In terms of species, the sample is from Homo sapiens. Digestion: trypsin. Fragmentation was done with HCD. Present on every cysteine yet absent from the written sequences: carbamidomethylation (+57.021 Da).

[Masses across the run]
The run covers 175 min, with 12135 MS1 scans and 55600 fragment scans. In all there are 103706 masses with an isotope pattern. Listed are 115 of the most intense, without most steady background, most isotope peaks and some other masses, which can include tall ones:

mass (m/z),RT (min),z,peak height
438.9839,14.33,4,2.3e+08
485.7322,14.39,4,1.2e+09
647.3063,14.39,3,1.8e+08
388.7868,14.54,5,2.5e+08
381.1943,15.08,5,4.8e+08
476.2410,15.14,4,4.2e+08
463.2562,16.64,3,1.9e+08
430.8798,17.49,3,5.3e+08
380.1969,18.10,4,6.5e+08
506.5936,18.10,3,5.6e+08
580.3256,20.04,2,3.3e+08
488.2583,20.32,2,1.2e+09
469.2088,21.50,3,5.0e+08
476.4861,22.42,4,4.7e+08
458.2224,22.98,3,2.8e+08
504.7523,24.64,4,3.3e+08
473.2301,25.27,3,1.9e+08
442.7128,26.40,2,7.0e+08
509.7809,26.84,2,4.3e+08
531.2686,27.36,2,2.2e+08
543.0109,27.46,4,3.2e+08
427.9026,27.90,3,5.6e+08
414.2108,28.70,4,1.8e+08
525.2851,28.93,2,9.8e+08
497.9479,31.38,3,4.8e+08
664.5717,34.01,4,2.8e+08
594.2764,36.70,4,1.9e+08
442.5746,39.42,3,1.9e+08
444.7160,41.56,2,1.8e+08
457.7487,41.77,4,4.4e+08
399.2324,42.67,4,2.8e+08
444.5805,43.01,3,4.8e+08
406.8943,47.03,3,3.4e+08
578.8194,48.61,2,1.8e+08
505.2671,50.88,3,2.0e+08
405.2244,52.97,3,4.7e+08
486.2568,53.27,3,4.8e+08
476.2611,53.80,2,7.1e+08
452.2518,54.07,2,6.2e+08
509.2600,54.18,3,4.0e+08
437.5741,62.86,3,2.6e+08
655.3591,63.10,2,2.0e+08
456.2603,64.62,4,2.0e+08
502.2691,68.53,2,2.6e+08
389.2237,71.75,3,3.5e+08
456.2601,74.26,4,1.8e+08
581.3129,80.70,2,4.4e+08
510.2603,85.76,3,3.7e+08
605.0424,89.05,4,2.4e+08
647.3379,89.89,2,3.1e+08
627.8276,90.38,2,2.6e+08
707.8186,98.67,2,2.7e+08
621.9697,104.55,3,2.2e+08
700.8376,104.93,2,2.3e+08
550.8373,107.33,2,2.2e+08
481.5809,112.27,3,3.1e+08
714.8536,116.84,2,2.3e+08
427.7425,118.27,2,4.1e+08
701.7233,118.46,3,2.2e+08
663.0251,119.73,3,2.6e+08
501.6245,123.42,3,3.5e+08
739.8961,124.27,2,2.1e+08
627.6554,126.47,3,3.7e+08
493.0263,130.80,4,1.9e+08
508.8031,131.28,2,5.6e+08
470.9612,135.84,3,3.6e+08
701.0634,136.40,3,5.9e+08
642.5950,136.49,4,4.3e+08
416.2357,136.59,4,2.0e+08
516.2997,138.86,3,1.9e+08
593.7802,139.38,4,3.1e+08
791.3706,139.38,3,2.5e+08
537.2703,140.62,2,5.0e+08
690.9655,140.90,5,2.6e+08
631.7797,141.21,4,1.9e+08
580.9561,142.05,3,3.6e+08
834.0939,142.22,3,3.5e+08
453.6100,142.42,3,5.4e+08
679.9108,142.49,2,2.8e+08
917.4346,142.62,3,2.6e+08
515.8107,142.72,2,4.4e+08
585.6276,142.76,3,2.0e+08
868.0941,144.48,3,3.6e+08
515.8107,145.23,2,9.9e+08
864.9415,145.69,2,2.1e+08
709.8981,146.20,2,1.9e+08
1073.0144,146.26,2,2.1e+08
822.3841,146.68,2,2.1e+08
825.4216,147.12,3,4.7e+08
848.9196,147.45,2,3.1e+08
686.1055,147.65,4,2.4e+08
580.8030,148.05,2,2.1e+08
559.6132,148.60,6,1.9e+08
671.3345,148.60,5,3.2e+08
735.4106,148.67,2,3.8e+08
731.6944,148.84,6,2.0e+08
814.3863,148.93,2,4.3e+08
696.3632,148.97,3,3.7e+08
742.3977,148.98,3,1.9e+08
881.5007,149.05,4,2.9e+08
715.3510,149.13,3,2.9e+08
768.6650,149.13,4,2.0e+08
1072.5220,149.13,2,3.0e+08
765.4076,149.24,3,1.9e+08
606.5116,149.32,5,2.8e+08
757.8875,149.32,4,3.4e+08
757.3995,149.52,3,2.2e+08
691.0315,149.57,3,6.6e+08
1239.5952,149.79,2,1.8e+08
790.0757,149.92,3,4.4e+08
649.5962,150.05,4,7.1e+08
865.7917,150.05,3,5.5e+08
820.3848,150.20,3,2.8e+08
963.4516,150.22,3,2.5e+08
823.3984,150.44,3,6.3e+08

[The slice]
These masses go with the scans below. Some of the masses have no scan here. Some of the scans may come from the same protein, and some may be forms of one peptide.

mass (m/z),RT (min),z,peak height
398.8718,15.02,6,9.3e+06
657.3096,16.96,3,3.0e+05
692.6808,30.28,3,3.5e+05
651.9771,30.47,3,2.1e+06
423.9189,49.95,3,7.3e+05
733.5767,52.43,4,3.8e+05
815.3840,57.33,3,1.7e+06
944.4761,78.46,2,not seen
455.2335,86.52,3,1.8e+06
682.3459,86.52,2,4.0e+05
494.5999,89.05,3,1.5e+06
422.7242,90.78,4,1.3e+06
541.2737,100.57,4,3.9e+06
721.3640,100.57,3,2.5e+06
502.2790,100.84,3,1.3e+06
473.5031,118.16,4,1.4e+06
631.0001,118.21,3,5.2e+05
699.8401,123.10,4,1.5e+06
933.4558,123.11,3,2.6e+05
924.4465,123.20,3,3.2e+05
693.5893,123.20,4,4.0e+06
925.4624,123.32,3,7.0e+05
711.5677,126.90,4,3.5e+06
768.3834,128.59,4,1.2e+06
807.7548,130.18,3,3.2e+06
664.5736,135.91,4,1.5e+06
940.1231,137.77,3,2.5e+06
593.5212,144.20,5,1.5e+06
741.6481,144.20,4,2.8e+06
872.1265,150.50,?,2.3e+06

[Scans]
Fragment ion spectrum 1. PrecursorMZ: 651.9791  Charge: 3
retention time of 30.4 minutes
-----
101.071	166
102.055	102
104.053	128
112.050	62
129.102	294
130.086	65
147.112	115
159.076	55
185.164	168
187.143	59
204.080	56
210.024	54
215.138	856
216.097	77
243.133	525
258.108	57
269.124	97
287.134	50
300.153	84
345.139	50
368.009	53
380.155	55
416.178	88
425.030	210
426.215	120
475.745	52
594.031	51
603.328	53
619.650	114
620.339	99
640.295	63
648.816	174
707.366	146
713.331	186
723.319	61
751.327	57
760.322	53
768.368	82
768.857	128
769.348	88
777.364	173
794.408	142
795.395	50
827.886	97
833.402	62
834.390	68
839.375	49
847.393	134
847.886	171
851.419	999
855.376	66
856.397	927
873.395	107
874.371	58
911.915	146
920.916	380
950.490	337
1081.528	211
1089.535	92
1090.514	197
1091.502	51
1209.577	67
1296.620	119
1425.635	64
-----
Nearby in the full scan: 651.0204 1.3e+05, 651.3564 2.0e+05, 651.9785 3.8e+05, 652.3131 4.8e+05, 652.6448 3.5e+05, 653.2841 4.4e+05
Peak labels: 101.071: imm Q, 102.055: imm E, 104.053: imm M, 129.102: y1-H2O, 130.086: y1-NH3, 147.112: y1, 159.076: internal GT, 215.138: a2, 216.097: internal SQ, 243.133: b2, 258.108: internal QE, 269.124: internal GTQ-H2O, 287.134: internal GTQ, 300.153: b3, 345.139: internal QES, 416.178: internal EGTQ, 426.215: y8++, 475.745: y9++, 620.339: y5, 640.295: b6-H2O, 648.816: y12++, 707.366: y6, 713.331: y13++, 768.368: y14-H2O++, 768.857: y14-NH3++, 777.364: y14++, 794.408: y7, 827.886: y15++, 833.402: y8-H2O, 834.390: y8-NH3, 847.393: y16-H2O++, 847.886: y16-NH3++, 851.419: y8, 855.376: b8-H2O, 856.397: y16++, 873.395: b8, 911.915: y17-H2O++, 920.916: y17++, 950.490: y9, 1081.528: y10, 1209.577: y11, 1296.620: y12
Proposed peptide: IEGTQESQMVGSSSTREK (confidence 99%)
From: Inactive tyrosine-protein kinase PEAK1 (PEAK1, Q9H792)

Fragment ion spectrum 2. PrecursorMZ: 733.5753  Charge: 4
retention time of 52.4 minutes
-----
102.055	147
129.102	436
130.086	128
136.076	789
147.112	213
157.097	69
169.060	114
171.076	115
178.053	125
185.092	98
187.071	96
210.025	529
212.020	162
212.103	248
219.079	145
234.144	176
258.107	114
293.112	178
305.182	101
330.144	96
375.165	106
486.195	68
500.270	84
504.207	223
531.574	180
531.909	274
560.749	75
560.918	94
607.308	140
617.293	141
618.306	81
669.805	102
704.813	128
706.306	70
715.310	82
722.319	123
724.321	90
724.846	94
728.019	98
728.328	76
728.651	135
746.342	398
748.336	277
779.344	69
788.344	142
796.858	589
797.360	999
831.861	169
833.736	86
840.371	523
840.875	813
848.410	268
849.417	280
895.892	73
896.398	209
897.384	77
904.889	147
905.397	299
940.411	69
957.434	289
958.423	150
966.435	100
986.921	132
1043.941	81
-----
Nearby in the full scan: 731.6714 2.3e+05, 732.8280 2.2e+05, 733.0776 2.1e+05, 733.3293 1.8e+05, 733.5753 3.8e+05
Peak labels: 102.055: imm E, 129.102: y1-H2O, 130.086: y1-NH3, 136.076: imm Y, 147.112: y1, 157.097: internal SP-CO, 185.092: internal SP, 212.103: internal PN, 219.079: a2, 234.144: y2, 293.112: internal YE, 305.182: y3, 375.165: b3, 486.195: b4-H2O, 500.270: internal KEIE, 504.207: b4, 531.574: y15+++, 531.909: y15+++ M+1, 560.749: b9++, 607.308: y6, 617.293: b5, 704.813: y13++, 722.319: y7, 728.328: y20+++, 746.342: b6, 748.336: y14++, 788.344: y15-NH3++, 796.858: y15++, 797.360: y15++ M+1, 831.861: y16-NH3++, 840.371: y16++, 840.875: y16++ M+1, 895.892: y17-H2O++, 896.398: y17-NH3++, 904.889: y17++, 905.397: y17++ M+1, 940.411: b8-NH3, 957.434: b8
Proposed peptide: DMKEIEPNYESPSSNNQDKDSSQASK picked at isotope +3 (confidence 85%); else DMKEIEPN[Deamidated]YESPSSNNQDKDSSQASK picked at isotope +2 (confidence 15%)
Deamidation and a 13C precursor both add about 1 Da.
From: Inactive tyrosine-protein kinase PEAK1 (PEAK1, Q9H792)

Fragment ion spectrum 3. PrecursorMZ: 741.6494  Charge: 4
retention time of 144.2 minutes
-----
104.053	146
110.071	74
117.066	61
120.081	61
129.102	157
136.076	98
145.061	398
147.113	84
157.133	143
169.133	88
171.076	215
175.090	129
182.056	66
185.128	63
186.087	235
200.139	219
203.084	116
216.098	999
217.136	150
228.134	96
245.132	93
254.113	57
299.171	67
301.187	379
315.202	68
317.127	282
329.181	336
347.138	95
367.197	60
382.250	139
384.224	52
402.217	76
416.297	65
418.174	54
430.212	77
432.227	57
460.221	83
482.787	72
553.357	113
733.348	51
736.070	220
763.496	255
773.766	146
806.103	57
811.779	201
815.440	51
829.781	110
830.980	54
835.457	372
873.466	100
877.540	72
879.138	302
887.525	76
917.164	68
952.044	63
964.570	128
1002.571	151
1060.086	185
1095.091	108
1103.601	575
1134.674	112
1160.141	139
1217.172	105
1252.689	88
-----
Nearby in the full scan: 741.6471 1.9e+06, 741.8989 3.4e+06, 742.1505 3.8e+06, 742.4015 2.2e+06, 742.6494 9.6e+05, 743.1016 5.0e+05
Peak labels: 104.053: imm M, 110.071: imm H, 117.066: a2, 129.102: y1-H2O, 145.061: b2, 147.113: y1, 157.133: internal AI-CO, 175.090: internal MA-CO, 185.128: internal AI, 186.087: internal AN, 200.139: y3-NH3++, 203.084: internal MA, 216.098: b3, 217.136: internal IM-CO, 228.134: internal NL, 245.132: internal IM, 299.171: internal ANL, 301.187: a4, 317.127: internal MAN, 329.181: b4, 382.250: y6++, 416.297: y3, 430.212: internal IMAN, 432.227: a5, 460.221: b5, 482.787: y8++, 553.357: y4, 736.070: y19+++, 763.496: y6, 773.766: y20+++, 811.779: y21+++, 830.980: y14++, 835.457: y22+++, 877.540: y7, 879.138: y23+++, 887.525: y15++, 952.044: y16++, 964.570: y8, 1002.571: y17++, 1060.086: y18++, 1095.091: y19-NH3++, 1103.601: y19++, 1134.674: y10, 1160.141: y20++, 1217.172: y21++, 1252.689: y22++
Proposed peptide: SGAIMANLSDTEIQREIGISNPLHRLK (confidence 99%)
From: Liprin-alpha-3 (PPFIA3, O75145)

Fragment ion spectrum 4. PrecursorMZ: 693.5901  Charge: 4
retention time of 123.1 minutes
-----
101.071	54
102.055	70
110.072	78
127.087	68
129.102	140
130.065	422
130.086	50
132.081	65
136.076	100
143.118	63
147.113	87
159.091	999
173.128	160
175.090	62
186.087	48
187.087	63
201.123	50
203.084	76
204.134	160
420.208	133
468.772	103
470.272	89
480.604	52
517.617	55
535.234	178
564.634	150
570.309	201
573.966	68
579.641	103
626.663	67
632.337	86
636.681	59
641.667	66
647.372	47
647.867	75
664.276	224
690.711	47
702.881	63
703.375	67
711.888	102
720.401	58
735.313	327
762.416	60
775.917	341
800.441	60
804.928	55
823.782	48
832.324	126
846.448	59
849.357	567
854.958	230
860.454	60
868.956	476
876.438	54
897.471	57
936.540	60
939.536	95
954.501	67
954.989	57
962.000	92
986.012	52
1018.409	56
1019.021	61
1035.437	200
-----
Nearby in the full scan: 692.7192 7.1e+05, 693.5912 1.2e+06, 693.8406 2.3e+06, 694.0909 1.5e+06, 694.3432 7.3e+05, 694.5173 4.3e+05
Peak labels: 101.071: imm Q, 102.055: imm E, 129.102: y1-H2O, 130.086: y1-NH3, 147.113: y1, 159.091: imm W, 186.087: internal NA, 204.134: y2, 420.208: y4, 470.272: b8++, 517.617: b13+++, 535.234: y5, 579.641: b14+++, 641.667: b15+++, 647.372: b11++, 664.276: y6, 702.881: b12-H2O++, 711.888: b12++, 735.313: y7, 775.917: b13++, 832.324: y8-NH3, 849.357: y8, 868.956: b14++, 939.536: b8, 962.000: b15++, 1018.409: y9-NH3, 1019.021: b16++, 1035.437: y9
Proposed peptide: GDILRIRDKPEEQWWNAEDSEGK (confidence 99%)
From: Adapter molecule crk (CRK, P46108)

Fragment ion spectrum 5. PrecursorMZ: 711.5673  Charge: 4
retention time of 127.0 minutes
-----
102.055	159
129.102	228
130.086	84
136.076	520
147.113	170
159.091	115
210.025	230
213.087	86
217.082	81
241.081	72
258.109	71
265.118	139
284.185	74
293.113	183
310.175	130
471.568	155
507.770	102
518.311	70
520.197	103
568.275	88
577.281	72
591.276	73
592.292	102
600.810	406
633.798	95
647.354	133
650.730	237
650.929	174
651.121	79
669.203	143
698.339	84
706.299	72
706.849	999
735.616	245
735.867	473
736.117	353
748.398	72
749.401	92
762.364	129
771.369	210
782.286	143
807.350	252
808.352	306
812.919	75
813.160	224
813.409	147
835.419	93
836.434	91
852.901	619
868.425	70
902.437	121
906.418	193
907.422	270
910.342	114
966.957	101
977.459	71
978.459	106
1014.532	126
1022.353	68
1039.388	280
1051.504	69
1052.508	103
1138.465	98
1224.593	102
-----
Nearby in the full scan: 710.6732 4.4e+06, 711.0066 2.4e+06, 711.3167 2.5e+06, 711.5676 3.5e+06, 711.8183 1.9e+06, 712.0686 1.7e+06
Peak labels: none made
Proposed peptide: unassigned

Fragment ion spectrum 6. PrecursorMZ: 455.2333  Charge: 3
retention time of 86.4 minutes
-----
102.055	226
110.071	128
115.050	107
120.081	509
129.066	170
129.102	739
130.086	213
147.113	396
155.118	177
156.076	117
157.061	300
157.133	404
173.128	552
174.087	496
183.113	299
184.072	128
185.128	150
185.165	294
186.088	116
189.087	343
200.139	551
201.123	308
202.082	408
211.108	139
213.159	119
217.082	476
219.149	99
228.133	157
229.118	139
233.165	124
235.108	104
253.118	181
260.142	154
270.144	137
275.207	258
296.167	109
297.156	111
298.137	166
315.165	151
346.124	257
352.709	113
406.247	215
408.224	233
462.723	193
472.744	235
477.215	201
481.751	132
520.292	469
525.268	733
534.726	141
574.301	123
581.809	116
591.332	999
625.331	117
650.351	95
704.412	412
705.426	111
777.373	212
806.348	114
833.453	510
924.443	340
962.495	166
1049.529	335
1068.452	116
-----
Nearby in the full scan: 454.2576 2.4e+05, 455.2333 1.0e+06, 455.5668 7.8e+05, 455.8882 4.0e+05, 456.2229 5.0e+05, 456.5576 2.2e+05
Peak labels: 102.055: imm E, 129.102: y1-H2O, 130.086: y1-NH3, 147.113: y1, 157.133: internal IA-CO, 173.128: internal SL-CO, 174.087: a2, 183.113: internal SL-H2O, 184.072: b2-H2O, 185.128: internal IA, 186.088: internal AN, 189.087: internal SE-CO, 201.123: internal SL, 202.082: b2, 217.082: internal SE, 260.142: internal MK, 275.207: y2, 296.167: y5++, 297.156: b3-H2O, 298.137: b3-NH3, 315.165: b3, 346.124: internal SEE, 352.709: y6++, 406.247: y3, 408.224: y7-H2O++, 472.744: y8-H2O++, 481.751: y8++, 520.292: y4, 525.268: y9++, 574.301: y5-NH3, 581.809: y10++, 591.332: y5, 625.331: y11++, 704.412: y6, 833.453: y7, 962.495: y8, 1049.529: y9
Proposed peptide: NSLSEEIANMKK (confidence 99%)
From: Liprin-alpha-3 (PPFIA3, O75145)

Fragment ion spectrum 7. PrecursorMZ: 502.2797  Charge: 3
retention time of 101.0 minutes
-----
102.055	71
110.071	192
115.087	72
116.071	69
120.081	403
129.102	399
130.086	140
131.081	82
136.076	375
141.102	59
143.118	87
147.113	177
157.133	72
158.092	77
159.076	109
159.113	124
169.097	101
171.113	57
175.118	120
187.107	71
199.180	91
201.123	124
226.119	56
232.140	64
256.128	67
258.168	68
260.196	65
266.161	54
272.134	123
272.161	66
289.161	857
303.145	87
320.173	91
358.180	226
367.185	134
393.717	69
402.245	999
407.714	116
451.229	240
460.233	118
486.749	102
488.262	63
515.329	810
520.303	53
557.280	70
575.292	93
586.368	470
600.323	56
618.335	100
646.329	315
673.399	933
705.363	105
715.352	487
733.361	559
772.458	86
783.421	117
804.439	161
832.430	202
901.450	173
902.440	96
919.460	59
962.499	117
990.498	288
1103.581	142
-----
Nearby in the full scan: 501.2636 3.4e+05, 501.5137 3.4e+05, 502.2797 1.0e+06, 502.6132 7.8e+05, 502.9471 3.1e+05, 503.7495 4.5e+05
Peak labels: 131.081: internal AS-CO, 136.076: imm Y, 141.102: internal PA-CO, 143.118: internal IG-CO, 158.092: y1-NH3, 159.076: internal AS, 159.113: internal SV-CO, 169.097: internal PA, 171.113: internal IG, 175.118: y1, 187.107: internal SV, 232.140: y2, 256.128: internal PAS, 258.168: y5++, 272.134: y3-NH3, 272.161: internal SAL, 289.161: y3, 303.145: b2-NH3, 320.173: b2, 358.180: b7-H2O++, 367.185: b7++, 402.245: y4, 407.714: b8-H2O++, 451.229: b9-H2O++, 460.233: b9++, 486.749: b10-H2O++, 488.262: b4, 515.329: y5, 557.280: b5-H2O, 575.292: b5, 586.368: y6, 600.323: b12-NH3++, 618.335: a6, 646.329: b6, 673.399: y7, 705.363: a7, 715.352: b7-H2O, 733.361: b7, 804.439: a8, 832.430: b8, 901.450: b9-H2O, 902.440: b9-NH3, 919.460: b9, 962.499: a10, 990.498: b10, 1103.581: b11
Proposed peptide: YRPASASVSALIGGR (confidence 99%)
From: a variant or close relative of Adapter molecule crk (CRK, P46108)

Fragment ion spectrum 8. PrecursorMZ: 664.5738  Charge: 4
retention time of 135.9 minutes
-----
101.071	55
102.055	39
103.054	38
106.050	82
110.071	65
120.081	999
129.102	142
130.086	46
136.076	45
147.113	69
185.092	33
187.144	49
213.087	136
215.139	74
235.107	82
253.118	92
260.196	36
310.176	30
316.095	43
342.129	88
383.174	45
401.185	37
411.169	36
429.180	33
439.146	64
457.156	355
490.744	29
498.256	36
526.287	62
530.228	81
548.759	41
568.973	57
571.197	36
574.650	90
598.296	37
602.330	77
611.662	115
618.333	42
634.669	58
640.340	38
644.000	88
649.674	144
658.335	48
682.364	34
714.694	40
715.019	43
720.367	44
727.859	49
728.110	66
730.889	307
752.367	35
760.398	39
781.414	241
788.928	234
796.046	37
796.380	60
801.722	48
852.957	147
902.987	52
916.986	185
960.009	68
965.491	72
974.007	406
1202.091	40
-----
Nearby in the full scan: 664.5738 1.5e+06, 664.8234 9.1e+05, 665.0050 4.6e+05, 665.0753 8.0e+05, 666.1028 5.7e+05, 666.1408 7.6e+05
Peak labels: 101.071: imm Q, 102.055: imm E, 106.050: y1, 110.071: imm H, 120.081: imm F, 185.092: internal PD-CO, 213.087: internal PD, 235.107: y2-H2O, 253.118: y2, 342.129: internal PDE, 457.156: internal PDED, 490.744: b8++, 498.256: b4, 526.287: b13+++, 568.973: b14+++, 611.662: b15+++, 618.333: b10++, 649.674: b16+++, 720.367: b18+++, 788.928: b13++, 801.722: b20+++, 852.957: b14++, 916.986: b15++, 965.491: b16-NH3++, 974.007: b16++, 1202.091: b20++
Proposed peptide: RGHFPFTHVRLLDQQNPDEDFS (confidence 90%)
From: Adapter molecule crk (CRK, P46108)

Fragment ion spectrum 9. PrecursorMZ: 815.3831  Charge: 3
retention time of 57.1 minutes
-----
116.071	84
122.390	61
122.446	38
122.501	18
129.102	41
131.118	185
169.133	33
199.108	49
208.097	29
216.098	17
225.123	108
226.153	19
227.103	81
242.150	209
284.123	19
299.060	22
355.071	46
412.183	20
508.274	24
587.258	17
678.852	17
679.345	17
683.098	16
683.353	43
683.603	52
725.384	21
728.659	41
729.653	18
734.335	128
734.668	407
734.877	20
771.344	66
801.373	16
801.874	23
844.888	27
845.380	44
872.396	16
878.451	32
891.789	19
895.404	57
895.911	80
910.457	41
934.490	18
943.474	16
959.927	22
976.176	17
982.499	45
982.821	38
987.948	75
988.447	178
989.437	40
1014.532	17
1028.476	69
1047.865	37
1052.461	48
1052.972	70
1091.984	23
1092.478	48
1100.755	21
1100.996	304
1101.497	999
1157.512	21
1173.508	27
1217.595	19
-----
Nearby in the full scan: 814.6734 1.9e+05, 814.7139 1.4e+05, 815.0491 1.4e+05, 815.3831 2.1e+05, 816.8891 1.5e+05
Peak labels: 225.123: b2-NH3, 242.150: b2, 284.123: internal PEG, 412.183: internal QPEG, 734.335: y21+++, 734.668: y21+++ M+1, 801.373: y15++, 801.874: y15++ M+1, 844.888: y16++, 872.396: y7, 895.404: y17++, 895.911: y17++ M+1, 987.948: y19++, 988.447: y19++ M+1, 1028.476: y9, 1052.461: y20++, 1091.984: y21-H2O++, 1092.478: y21-NH3++, 1100.996: y21++, 1101.497: y21++ M+1
Proposed peptide: LQPEGQTSGSSRADGVSVRTYSC picked at isotope +2 (confidence 85%)
From: Liprin-alpha-3 (PPFIA3, O75145)

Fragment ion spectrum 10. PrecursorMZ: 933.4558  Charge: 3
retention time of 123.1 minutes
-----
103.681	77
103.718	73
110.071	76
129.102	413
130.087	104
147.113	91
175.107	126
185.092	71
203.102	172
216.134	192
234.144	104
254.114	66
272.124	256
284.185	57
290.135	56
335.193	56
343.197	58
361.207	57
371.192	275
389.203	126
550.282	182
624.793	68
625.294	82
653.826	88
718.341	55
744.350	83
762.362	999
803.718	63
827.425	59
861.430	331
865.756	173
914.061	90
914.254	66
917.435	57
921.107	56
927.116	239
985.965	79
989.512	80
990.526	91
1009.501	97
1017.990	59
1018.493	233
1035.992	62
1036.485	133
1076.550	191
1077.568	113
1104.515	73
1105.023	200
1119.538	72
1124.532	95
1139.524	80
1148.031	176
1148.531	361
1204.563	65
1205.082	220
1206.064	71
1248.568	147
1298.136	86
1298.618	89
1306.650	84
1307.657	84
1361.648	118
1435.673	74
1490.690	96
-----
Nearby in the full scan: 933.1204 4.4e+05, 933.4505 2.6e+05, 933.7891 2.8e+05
Peak labels: 110.071: imm H, 129.102: y1-H2O, 130.087: y1-NH3, 147.113: y1, 175.107: a2, 185.092: b2-H2O, 203.102: b2, 216.134: y2-H2O, 234.144: y2, 272.124: b3-H2O, 290.135: b3, 335.193: y3, 361.207: a4, 371.192: b4-H2O, 389.203: b4, 550.282: y5, 624.793: b11++, 625.294: b11++ M+1, 653.826: y12++, 718.341: y13++, 744.350: y7-H2O, 762.362: y7, 827.425: b8, 861.430: y8, 927.116: prec-NH3+++, 989.512: y9, 1017.990: b18++, 1018.493: b18++ M+1, 1035.992: y18++, 1036.485: y18++ M+1, 1076.550: y10, 1104.515: y19++, 1105.023: y19++ M+1, 1119.538: b10, 1139.524: y20-NH3++, 1148.031: y20++, 1148.531: y20++ M+1, 1204.563: y21++, 1248.568: b11, 1306.650: y12, 1307.657: y12 M+1, 1361.648: b12, 1435.673: y13, 1490.690: b13
Proposed peptide: TTSVISHTYEEIETESKVPDNTTSK picked at isotope +2 (confidence 99%)
From: Inactive tyrosine-protein kinase PEAK1 (PEAK1, Q9H792)

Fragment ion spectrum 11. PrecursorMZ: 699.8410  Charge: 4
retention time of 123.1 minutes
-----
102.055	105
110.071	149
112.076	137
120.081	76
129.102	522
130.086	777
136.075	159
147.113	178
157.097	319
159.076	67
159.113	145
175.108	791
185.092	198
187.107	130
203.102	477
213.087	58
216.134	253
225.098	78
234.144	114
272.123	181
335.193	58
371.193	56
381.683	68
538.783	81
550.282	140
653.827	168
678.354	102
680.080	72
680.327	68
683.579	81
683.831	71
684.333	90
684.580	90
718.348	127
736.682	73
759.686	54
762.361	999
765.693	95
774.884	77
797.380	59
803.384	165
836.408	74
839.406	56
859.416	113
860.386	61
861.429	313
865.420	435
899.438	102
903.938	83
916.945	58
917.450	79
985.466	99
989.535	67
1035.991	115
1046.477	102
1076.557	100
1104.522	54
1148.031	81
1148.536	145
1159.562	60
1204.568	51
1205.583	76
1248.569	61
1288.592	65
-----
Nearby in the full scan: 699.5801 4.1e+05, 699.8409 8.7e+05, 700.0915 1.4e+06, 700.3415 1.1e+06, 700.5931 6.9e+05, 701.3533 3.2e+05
Peak labels: 102.055: imm E, 110.071: imm H, 129.102: y1-H2O, 130.086: y1-NH3, 136.075: imm Y, 147.113: y1, 159.113: internal SV-CO, 175.108: a2, 185.092: b2-H2O, 187.107: internal SV, 203.102: b2, 213.087: internal PD, 216.134: y2-H2O, 225.098: internal SH, 234.144: y2, 272.123: b3-H2O, 335.193: y3, 371.193: b4-H2O, 381.683: y7++, 538.783: y10++, 550.282: y5, 653.827: y12++, 718.348: y13++, 736.682: y19+++, 762.361: y7, 765.693: y20+++, 774.884: y14++, 803.384: y21+++, 836.408: y22+++, 839.406: y15++, 861.429: y8, 865.420: y23+++, 903.938: y16++, 985.466: y17++, 989.535: y9, 1035.991: y18++, 1076.557: y10, 1104.522: y19++, 1148.031: y20++, 1148.536: y20++ M+1, 1204.568: y21++, 1248.569: b11
Proposed peptide: TTSVISHTYEEIETESKVPDNTTSK (confidence 99%)
From: Inactive tyrosine-protein kinase PEAK1 (PEAK1, Q9H792)

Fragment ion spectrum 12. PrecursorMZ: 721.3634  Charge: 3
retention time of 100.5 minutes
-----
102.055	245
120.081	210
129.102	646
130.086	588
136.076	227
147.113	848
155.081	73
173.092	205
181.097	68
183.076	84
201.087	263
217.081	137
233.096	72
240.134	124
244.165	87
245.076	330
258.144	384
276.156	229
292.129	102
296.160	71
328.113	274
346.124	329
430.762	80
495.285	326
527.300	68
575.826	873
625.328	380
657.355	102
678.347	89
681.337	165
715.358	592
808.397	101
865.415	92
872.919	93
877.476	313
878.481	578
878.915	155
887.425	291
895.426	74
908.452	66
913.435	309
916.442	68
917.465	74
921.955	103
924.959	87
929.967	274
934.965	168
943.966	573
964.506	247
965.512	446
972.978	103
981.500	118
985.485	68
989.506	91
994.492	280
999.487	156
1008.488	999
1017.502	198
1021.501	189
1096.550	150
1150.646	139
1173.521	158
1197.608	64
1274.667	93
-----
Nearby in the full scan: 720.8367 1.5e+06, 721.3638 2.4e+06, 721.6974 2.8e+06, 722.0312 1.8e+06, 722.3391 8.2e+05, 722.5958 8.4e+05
Peak labels: 102.055: a1, 129.102: y1-H2O, 130.086: y1-NH3, 147.113: y1, 173.092: a2, 183.076: b2-H2O, 201.087: b2, 217.081: internal ED-CO, 245.076: internal ED, 258.144: y2-H2O, 276.156: y2, 296.160: b3-H2O, 430.762: y7++, 495.285: y8++, 625.328: y10++, 678.347: y17+++, 715.358: prec-H2O+++, 878.915: b15-NH3++, 887.425: b15++, 895.426: b8-H2O, 913.435: b8, 916.442: y15-NH3++, 924.959: y15++, 934.965: b16-H2O++, 943.966: b16++, 981.500: y16++, 999.487: b17-H2O++, 1008.488: b17++, 1173.521: b10
Proposed peptide: EALAQREDMEERITTLEK (confidence 90%)
From: Liprin-alpha-3 (PPFIA3, O75145)

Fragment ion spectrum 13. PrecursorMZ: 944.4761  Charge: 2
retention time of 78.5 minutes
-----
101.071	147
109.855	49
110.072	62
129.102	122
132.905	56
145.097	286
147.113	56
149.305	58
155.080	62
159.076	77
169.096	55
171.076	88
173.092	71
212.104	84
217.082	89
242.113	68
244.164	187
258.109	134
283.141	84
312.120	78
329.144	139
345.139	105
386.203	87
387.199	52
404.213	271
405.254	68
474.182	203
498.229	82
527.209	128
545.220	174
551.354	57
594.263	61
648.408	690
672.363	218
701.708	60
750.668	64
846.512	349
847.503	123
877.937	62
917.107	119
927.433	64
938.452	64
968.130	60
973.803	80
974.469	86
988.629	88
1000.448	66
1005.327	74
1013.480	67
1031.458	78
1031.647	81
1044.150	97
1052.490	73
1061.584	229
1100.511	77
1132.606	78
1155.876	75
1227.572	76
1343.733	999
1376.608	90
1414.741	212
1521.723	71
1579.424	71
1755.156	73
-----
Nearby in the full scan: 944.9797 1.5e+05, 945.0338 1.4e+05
Peak labels: 101.071: imm Q, 129.102: y1-H2O, 147.113: y1, 159.076: internal AS, 169.096: internal AP, 212.104: internal PN, 217.082: b2, 244.164: y2, 258.109: internal QE, 283.141: internal APN, 329.144: internal QEA, 345.139: b3, 474.182: b4, 498.229: internal PNASQ, 527.209: b5-H2O, 545.220: b5, 551.354: y5, 648.408: y6, 672.363: y13++, 846.512: y8, 1061.584: y10, 1343.733: y13, 1414.741: y14
Proposed peptide: TDQEAPNASQPTPPPLPK (confidence 99%)
From: Inactive tyrosine-protein kinase PEAK1 (PEAK1, Q9H792)

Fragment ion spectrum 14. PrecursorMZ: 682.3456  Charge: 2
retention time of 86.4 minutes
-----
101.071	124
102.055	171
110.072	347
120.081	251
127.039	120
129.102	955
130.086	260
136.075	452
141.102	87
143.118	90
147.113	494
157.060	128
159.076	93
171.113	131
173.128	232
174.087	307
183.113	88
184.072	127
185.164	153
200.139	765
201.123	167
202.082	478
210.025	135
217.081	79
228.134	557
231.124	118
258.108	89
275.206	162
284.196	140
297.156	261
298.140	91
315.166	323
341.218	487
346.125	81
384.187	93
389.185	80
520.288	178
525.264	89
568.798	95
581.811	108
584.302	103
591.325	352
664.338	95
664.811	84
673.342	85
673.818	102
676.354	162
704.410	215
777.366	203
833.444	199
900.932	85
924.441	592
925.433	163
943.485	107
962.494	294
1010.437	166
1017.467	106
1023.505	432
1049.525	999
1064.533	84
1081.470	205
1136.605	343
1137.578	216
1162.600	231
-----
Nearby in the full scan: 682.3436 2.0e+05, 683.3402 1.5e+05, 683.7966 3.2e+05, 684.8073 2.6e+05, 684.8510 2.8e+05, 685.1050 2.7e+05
The same neutral mass as scan 6, in a different charge state and at about the same time. Shared peaks include that scan's y4, y5, y6, y7, y8, y9, y9++ and y10++.
Peak labels: 102.055: imm E, 129.102: y1-H2O, 130.086: y1-NH3, 147.113: y1, 174.087: a2, 184.072: b2-H2O, 202.082: b2, 275.206: y2, 297.156: b3-H2O, 298.140: b3-NH3, 315.166: b3, 346.125: internal SEE, 384.187: b4-H2O, 520.288: y4, 525.264: y9++, 581.811: y10++, 591.325: y5, 673.342: prec-H2O++, 704.410: y6, 833.444: y7, 962.494: y8, 1049.525: y9, 1162.600: y10
Proposed peptide: NSLSEEIANMKK (confidence 99%)
From: Liprin-alpha-3 (PPFIA3, O75145)

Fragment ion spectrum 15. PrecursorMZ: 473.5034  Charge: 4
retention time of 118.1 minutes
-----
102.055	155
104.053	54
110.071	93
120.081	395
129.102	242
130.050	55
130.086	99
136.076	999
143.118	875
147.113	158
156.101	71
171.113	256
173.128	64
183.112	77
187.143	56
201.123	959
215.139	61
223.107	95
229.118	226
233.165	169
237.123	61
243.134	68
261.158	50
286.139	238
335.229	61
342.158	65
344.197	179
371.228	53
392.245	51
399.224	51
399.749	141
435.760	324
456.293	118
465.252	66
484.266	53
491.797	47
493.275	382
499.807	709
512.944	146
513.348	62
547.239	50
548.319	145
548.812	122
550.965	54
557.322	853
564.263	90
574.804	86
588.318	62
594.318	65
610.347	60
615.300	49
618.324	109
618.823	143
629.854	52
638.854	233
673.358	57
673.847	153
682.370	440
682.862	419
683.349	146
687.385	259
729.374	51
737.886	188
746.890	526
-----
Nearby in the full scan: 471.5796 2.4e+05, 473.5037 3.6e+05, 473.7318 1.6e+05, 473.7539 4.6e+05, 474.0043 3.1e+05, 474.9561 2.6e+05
Peak labels: 102.055: imm E, 129.102: y1-H2O, 130.086: y1-NH3, 136.076: imm Y, 143.118: a2, 147.113: y1, 171.113: b2, 173.128: internal SL-CO, 183.112: internal SL-H2O, 201.123: internal SL, 215.139: internal IE-CO, 229.118: internal LD, 243.134: internal IE, 286.139: b3, 335.229: y5++, 371.228: a4, 399.224: b4, 399.749: y6++, 456.293: y7++, 499.807: y8++, 513.348: y4, 548.319: y9-H2O++, 548.812: y9-NH3++, 557.322: y9++, 615.300: b6, 629.854: y10-H2O++, 638.854: y10++, 673.358: y11-H2O++, 682.370: y11++, 737.886: y12-H2O++, 746.890: y12++
Proposed peptide: GLDIESYDSLERPLRK (confidence 99%)
From: Inactive tyrosine-protein kinase PEAK1 (PEAK1, Q9H792)

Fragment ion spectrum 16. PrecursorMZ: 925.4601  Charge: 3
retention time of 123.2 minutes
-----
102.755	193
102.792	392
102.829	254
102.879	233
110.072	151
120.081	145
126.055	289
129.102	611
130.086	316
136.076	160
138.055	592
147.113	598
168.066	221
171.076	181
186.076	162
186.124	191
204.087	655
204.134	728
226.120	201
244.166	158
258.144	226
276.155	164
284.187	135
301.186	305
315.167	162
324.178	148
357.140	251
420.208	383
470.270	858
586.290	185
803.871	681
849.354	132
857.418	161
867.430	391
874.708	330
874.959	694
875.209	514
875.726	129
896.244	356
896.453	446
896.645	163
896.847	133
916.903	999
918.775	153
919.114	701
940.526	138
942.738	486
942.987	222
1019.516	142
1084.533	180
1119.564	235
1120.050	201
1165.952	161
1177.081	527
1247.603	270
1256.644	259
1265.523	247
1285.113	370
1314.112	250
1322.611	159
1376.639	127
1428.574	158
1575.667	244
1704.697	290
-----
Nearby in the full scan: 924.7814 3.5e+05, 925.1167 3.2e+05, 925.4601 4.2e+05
Peak labels: 129.102: y1-H2O, 130.086: y1-NH3, 147.113: y1, 186.124: y2-H2O, 204.134: y2, 258.144: a3, 315.167: y3-H2O, 420.208: y4, 470.270: b8++, 849.354: y8, 916.903: y15++, 918.775: prec-NH3+++, 919.114: prec-NH3+++ M+1, 1704.697: y14
Proposed peptide: GDILRIRDKPEEQWWNAEDSEGK picked at isotope +3 (confidence 70%); else GDILRIRDKPEEQ[Deamidated]WWNAEDSEGK picked at isotope +2 (confidence 10%)
Deamidation and a 13C precursor both add about 1 Da.
From: Adapter molecule crk (CRK, P46108), if the peptide is right

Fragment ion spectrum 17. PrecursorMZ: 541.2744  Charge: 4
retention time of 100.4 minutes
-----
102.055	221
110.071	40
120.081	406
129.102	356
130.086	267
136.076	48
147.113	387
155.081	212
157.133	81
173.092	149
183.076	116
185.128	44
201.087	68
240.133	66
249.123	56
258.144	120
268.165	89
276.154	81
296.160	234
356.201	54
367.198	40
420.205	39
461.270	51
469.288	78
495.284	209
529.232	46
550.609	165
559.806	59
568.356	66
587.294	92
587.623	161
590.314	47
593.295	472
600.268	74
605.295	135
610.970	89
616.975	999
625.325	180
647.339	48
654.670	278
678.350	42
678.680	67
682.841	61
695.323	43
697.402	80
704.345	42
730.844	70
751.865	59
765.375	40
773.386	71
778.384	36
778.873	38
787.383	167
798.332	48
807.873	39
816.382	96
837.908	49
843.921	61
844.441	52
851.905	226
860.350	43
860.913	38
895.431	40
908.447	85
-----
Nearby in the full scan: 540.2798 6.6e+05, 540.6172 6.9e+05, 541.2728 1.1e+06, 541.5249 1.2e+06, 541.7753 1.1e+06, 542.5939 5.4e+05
The same neutral mass as scan 12, in a different charge state and at about the same time. Recurring here: that scan's b2, y1, y2, y8++, y10++ and y17+++.
Peak labels: 102.055: a1, 129.102: y1-H2O, 130.086: y1-NH3, 147.113: y1, 157.133: internal AL-CO, 173.092: a2, 183.076: b2-H2O, 185.128: internal AL, 201.087: b2, 258.144: y2-H2O, 276.154: y2, 296.160: b3-H2O, 356.201: internal AQR, 367.198: b4-H2O, 469.288: internal LAQR, 495.284: y8++, 550.609: y13+++, 559.806: y9++, 593.295: y14+++, 616.975: y15+++, 625.325: y10++, 654.670: y16+++, 678.350: y17+++, 678.680: y17+++ M+1, 682.841: y11++, 895.431: b8-H2O
Proposed peptide: EALAQREDMEERITTLEK (confidence 99%)
From: Liprin-alpha-3 (PPFIA3, O75145)

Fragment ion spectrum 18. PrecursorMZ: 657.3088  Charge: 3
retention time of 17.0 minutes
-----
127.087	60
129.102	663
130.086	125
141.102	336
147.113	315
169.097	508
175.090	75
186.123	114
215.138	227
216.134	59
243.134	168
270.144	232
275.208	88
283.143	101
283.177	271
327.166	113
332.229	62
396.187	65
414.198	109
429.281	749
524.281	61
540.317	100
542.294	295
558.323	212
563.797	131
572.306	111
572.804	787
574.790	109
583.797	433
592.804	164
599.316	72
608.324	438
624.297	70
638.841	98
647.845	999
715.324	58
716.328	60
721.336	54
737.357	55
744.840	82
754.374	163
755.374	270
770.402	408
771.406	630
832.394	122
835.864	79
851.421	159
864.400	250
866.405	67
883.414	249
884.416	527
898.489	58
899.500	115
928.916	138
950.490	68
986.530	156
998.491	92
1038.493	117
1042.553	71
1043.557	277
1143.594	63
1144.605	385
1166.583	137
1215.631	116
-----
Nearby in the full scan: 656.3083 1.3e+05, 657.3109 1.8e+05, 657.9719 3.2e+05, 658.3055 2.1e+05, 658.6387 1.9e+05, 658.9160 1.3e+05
Compared with scan 1, the neutral mass is about 15.99 Da heavier. Shared peaks include that scan's b2, y1, y8 and y9. Moved by the same mass, divided by the ion's charge: scan 1's y13++ to 721.336, y16++ to 864.400, y17++ to 928.916.
Peak labels: 129.102: y1-H2O, 130.086: y1-NH3, 147.113: y1, 215.138: a2, 243.134: b2, 721.336: y13++, 832.394: y16-CH4SO++, 851.421: y8, 864.400: y16++, 928.916: y17++, 950.490: y9
Proposed peptide: IEGTQESQM[Oxidation]VGSSSTREK (confidence 90%)
From: Inactive tyrosine-protein kinase PEAK1 (PEAK1, Q9H792)

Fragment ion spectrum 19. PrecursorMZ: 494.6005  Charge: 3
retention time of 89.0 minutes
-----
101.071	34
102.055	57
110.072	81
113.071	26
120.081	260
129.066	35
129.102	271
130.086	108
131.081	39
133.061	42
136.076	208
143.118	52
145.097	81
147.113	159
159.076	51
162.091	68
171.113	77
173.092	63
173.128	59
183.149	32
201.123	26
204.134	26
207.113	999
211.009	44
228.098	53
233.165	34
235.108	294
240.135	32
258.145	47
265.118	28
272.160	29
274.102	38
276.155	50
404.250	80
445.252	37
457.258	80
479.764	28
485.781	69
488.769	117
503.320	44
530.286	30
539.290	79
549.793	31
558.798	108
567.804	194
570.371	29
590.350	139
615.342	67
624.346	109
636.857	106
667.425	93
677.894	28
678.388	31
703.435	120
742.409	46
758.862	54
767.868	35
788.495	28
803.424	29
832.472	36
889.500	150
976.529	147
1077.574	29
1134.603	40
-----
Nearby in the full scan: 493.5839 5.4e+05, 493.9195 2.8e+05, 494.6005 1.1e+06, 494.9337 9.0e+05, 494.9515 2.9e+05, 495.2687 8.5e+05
Peak labels: 102.055: imm E, 120.081: imm F, 129.102: y1-H2O, 130.086: y1-NH3, 131.081: internal GT-CO, 143.118: internal LG-CO, 147.113: y1, 159.076: internal GT, 171.113: internal LG, 173.128: internal LS-CO, 201.123: internal LS, 207.113: a2, 235.108: b2, 258.145: y2-H2O, 272.160: internal LGT, 274.102: internal SGE, 276.155: y2, 404.250: y3, 445.252: y8++, 479.764: y9-H2O++, 488.769: y9++, 503.320: y4, 530.286: y10-H2O++, 539.290: y10++, 558.798: y11-H2O++, 567.804: y11++, 590.350: y5, 615.342: y12-H2O++, 624.346: y12++, 703.435: y6, 832.472: y7, 889.500: y8, 976.529: y9, 1077.574: y10, 1134.603: y11
Proposed peptide: SFLGTSGELSVKEK (confidence 99%)
From: Inactive tyrosine-protein kinase PEAK1 (PEAK1, Q9H792)

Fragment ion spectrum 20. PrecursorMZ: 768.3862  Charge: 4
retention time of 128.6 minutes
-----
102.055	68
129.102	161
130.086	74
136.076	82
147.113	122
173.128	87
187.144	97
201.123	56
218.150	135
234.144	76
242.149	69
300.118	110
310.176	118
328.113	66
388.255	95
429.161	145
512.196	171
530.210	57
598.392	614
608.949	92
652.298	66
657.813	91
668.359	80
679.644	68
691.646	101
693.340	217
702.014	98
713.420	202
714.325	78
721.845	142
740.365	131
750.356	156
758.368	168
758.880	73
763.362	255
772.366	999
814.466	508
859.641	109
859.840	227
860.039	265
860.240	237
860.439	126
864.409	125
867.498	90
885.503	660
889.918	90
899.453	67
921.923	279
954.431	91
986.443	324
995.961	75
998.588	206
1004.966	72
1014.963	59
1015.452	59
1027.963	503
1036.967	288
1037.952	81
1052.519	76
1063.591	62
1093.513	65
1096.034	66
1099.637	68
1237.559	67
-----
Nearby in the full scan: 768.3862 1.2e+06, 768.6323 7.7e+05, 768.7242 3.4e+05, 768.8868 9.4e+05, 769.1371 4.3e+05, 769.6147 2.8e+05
Peak labels: 102.055: imm E, 129.102: y1-H2O, 130.086: y1-NH3, 147.113: y1, 201.123: y2-NH3, 218.150: y2, 242.149: internal LAG, 300.118: internal PSD, 388.255: y4, 429.161: internal PSDE, 530.210: internal PSDET, 598.392: y6, 657.813: b13++, 691.646: b21+++, 713.420: y7, 721.845: b15++, 763.362: b16-H2O++, 772.366: b16++, 814.466: y8, 864.409: b18++, 867.498: y9-H2O, 885.503: y9, 921.923: b19++, 986.443: b20++, 998.588: y10, 1027.963: b21-H2O++, 1036.967: b21++, 1093.513: b22++, 1099.637: y11
Proposed peptide: GRM[Oxidation]GPPGRDSSSLAGTPSDETLATDPLGLAK (confidence 98%)
From: Liprin-alpha-3 (PPFIA3, O75145)

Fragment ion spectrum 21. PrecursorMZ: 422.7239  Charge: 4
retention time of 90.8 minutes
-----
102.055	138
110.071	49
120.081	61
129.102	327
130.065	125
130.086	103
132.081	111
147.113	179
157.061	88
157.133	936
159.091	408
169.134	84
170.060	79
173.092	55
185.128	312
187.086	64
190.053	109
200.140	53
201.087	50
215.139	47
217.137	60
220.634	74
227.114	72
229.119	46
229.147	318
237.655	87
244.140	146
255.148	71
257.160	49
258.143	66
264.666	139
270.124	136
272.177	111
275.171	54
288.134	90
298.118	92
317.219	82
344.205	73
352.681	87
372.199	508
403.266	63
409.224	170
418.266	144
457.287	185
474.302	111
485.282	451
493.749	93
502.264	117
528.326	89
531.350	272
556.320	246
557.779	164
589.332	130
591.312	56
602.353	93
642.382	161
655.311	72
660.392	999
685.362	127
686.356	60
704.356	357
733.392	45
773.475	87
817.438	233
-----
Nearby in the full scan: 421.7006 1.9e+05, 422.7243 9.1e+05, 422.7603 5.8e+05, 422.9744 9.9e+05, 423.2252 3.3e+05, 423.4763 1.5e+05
Peak labels: 102.055: imm E, 129.102: y1-H2O, 130.086: y1-NH3, 147.113: y1, 159.091: imm W, 227.114: b2-NH3, 237.655: y4++, 244.140: b2, 257.160: y2-H2O, 258.143: y2-NH3, 275.171: y2, 344.205: a3, 352.681: y6++, 372.199: b3, 403.266: y3, 409.224: y7++, 457.287: a4, 474.302: y4, 485.282: b4, 493.749: y8-NH3++, 502.264: y8++, 528.326: a5, 556.320: b5, 557.779: y9-H2O++, 589.332: y5, 685.362: b6, 704.356: y6, 817.438: y7
Proposed peptide: SRQLAEWLDDAKQK (confidence 99%)
From: Liprin-alpha-3 (PPFIA3, O75145)
Likely interfering peptide: ALELTGLK, charge 2, m/z 422.76; its peaks: 185.128: b2, 317.219: y3, 418.266: y4, 531.350: y5, 660.392: y6, 773.475: y7

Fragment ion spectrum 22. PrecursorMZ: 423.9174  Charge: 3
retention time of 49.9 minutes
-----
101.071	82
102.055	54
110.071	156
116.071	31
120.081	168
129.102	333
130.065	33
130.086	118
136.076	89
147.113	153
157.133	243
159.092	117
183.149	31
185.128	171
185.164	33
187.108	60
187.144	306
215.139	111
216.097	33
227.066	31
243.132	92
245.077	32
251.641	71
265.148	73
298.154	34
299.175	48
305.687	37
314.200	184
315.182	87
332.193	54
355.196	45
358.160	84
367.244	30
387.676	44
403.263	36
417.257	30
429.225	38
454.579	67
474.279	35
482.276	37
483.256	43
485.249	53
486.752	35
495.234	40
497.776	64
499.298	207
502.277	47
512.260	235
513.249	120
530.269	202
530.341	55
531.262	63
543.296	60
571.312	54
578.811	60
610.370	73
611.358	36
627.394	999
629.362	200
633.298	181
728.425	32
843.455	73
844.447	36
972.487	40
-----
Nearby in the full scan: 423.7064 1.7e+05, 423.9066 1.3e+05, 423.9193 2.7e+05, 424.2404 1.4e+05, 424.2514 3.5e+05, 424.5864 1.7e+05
Peak labels: 129.102: y1-H2O, 130.086: y1-NH3, 147.113: y1, 159.092: imm W, 298.154: b2-NH3, 305.687: y5-NH3++, 314.200: y5++, 315.182: b2, 367.244: internal PLR, 417.257: y3, 429.225: b3, 502.277: a4, 512.260: b4-H2O, 513.249: b4-NH3, 530.269: b4, 530.341: y4, 610.370: y5-NH3, 627.394: y5
Proposed peptide: KWNTIPLRNK (confidence 99%)
From: Inactive tyrosine-protein kinase PEAK1 (PEAK1, Q9H792)
Likely interfering peptide: IALEDVPEKQK, charge 3, m/z 423.91; its peaks: 185.128: b2, 403.263: y3, 629.362: y5, 728.425: y6, 843.455: y7

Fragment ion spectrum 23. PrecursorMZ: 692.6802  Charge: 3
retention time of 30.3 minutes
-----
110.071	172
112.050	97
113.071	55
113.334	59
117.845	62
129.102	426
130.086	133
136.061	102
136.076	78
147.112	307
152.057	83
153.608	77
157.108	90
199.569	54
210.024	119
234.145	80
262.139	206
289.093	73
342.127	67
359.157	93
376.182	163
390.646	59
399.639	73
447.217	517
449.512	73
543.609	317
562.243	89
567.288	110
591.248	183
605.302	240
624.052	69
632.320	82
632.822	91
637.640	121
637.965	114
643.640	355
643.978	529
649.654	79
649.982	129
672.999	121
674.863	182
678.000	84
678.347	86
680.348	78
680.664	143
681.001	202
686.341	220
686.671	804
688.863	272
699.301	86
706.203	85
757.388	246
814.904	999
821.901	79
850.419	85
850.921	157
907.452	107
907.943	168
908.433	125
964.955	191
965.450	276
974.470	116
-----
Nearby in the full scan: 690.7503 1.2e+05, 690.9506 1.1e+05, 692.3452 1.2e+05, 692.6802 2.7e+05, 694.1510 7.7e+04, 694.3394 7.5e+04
Peak labels: 110.071: imm H, 129.102: y1-H2O, 130.086: y1-NH3, 136.076: imm Y, 147.112: y1, 262.139: y2, 359.157: y3-NH3, 376.182: y3, 447.217: y4, 562.243: y5, 632.320: b11++, 632.822: b11++ M+1, 680.348: b12-NH3++, 686.341: prec-H2O+++, 686.671: prec-NH3+++, 688.863: b12++, 699.301: y6, 757.388: b13++, 814.904: b14++, 821.901: y15++, 850.419: b15++, 850.921: b15++ M+1, 907.452: b16++, 964.955: b17++, 965.450: b17++ M+1
Proposed peptide: RYLSAQREATSLHDANDK picked at isotope +1 (confidence 90%)
From: Liprin-alpha-3 (PPFIA3, O75145)

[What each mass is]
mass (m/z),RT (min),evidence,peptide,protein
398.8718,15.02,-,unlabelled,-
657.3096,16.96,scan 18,IEGTQESQM[Oxidation]VGSSSTREK,PEAK1
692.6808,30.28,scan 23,RYLSAQREATSLHDANDK picked at isotope +1,PPFIA3
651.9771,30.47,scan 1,IEGTQESQMVGSSSTREK,PEAK1
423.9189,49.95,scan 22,KWNTIPLRNK,PEAK1
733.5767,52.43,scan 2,DMKEIEPNYESPSSNNQDKDSSQASK picked at isotope +3,PEAK1
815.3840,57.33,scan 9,LQPEGQTSGSSRADGVSVRTYSC picked at isotope +2,PPFIA3
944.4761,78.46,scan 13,TDQEAPNASQPTPPPLPK,PEAK1
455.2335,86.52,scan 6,NSLSEEIANMKK,PPFIA3
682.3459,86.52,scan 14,NSLSEEIANMKK,PPFIA3
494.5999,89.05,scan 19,SFLGTSGELSVKEK,PEAK1
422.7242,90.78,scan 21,SRQLAEWLDDAKQK,PPFIA3
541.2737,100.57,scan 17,EALAQREDMEERITTLEK,PPFIA3
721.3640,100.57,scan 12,EALAQREDMEERITTLEK,PPFIA3
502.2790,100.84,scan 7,YRPASASVSALIGGR,a variant or close relative of CRK
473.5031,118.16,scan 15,GLDIESYDSLERPLRK,PEAK1
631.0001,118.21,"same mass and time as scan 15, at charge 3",GLDIESYDSLERPLRK,PEAK1
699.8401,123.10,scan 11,TTSVISHTYEEIETESKVPDNTTSK,PEAK1
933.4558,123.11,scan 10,TTSVISHTYEEIETESKVPDNTTSK picked at isotope +2,PEAK1
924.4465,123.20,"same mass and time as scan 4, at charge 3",GDILRIRDKPEEQWWNAEDSEGK,CRK
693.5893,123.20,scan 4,GDILRIRDKPEEQWWNAEDSEGK,CRK
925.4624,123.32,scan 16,GDILRIRDKPEEQWWNAEDSEGK picked at isotope +3 (uncertain),"CRK, if the peptide is right"
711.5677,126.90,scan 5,unlabelled,-
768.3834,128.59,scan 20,GRM[Oxidation]GPPGRDSSSLAGTPSDETLATDPLGLAK,PPFIA3
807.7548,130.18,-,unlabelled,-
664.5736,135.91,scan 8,RGHFPFTHVRLLDQQNPDEDFS,CRK
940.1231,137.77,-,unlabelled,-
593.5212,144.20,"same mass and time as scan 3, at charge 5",SGAIMANLSDTEIQREIGISNPLHRLK,PPFIA3
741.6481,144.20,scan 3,SGAIMANLSDTEIQREIGISNPLHRLK,PPFIA3
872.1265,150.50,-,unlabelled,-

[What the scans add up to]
- Scans 1, 2, 10, 11, 13, 15, 18, 19 and 22: 7 peptides of Inactive tyrosine-protein kinase PEAK1 (PEAK1, Q9H792). These scans cover residues 290-299, 379-404, 643-681, 745-762, 1140-1157 and 1209-1224 of its 1746 residues.
- Scans 3, 6, 9, 12, 14, 17, 20, 21 and 23: 7 peptides of Liprin-alpha-3 (PPFIA3, O75145). These scans cover residues 293-328, 347-360, 460-471, 777-807, 867-893 and 1172-1194 of its 1194 residues.
- Scans 4, 7 and 8: 3 peptides of Adapter molecule crk (CRK, P46108) or of its close relatives. Scan 16 may belong here too.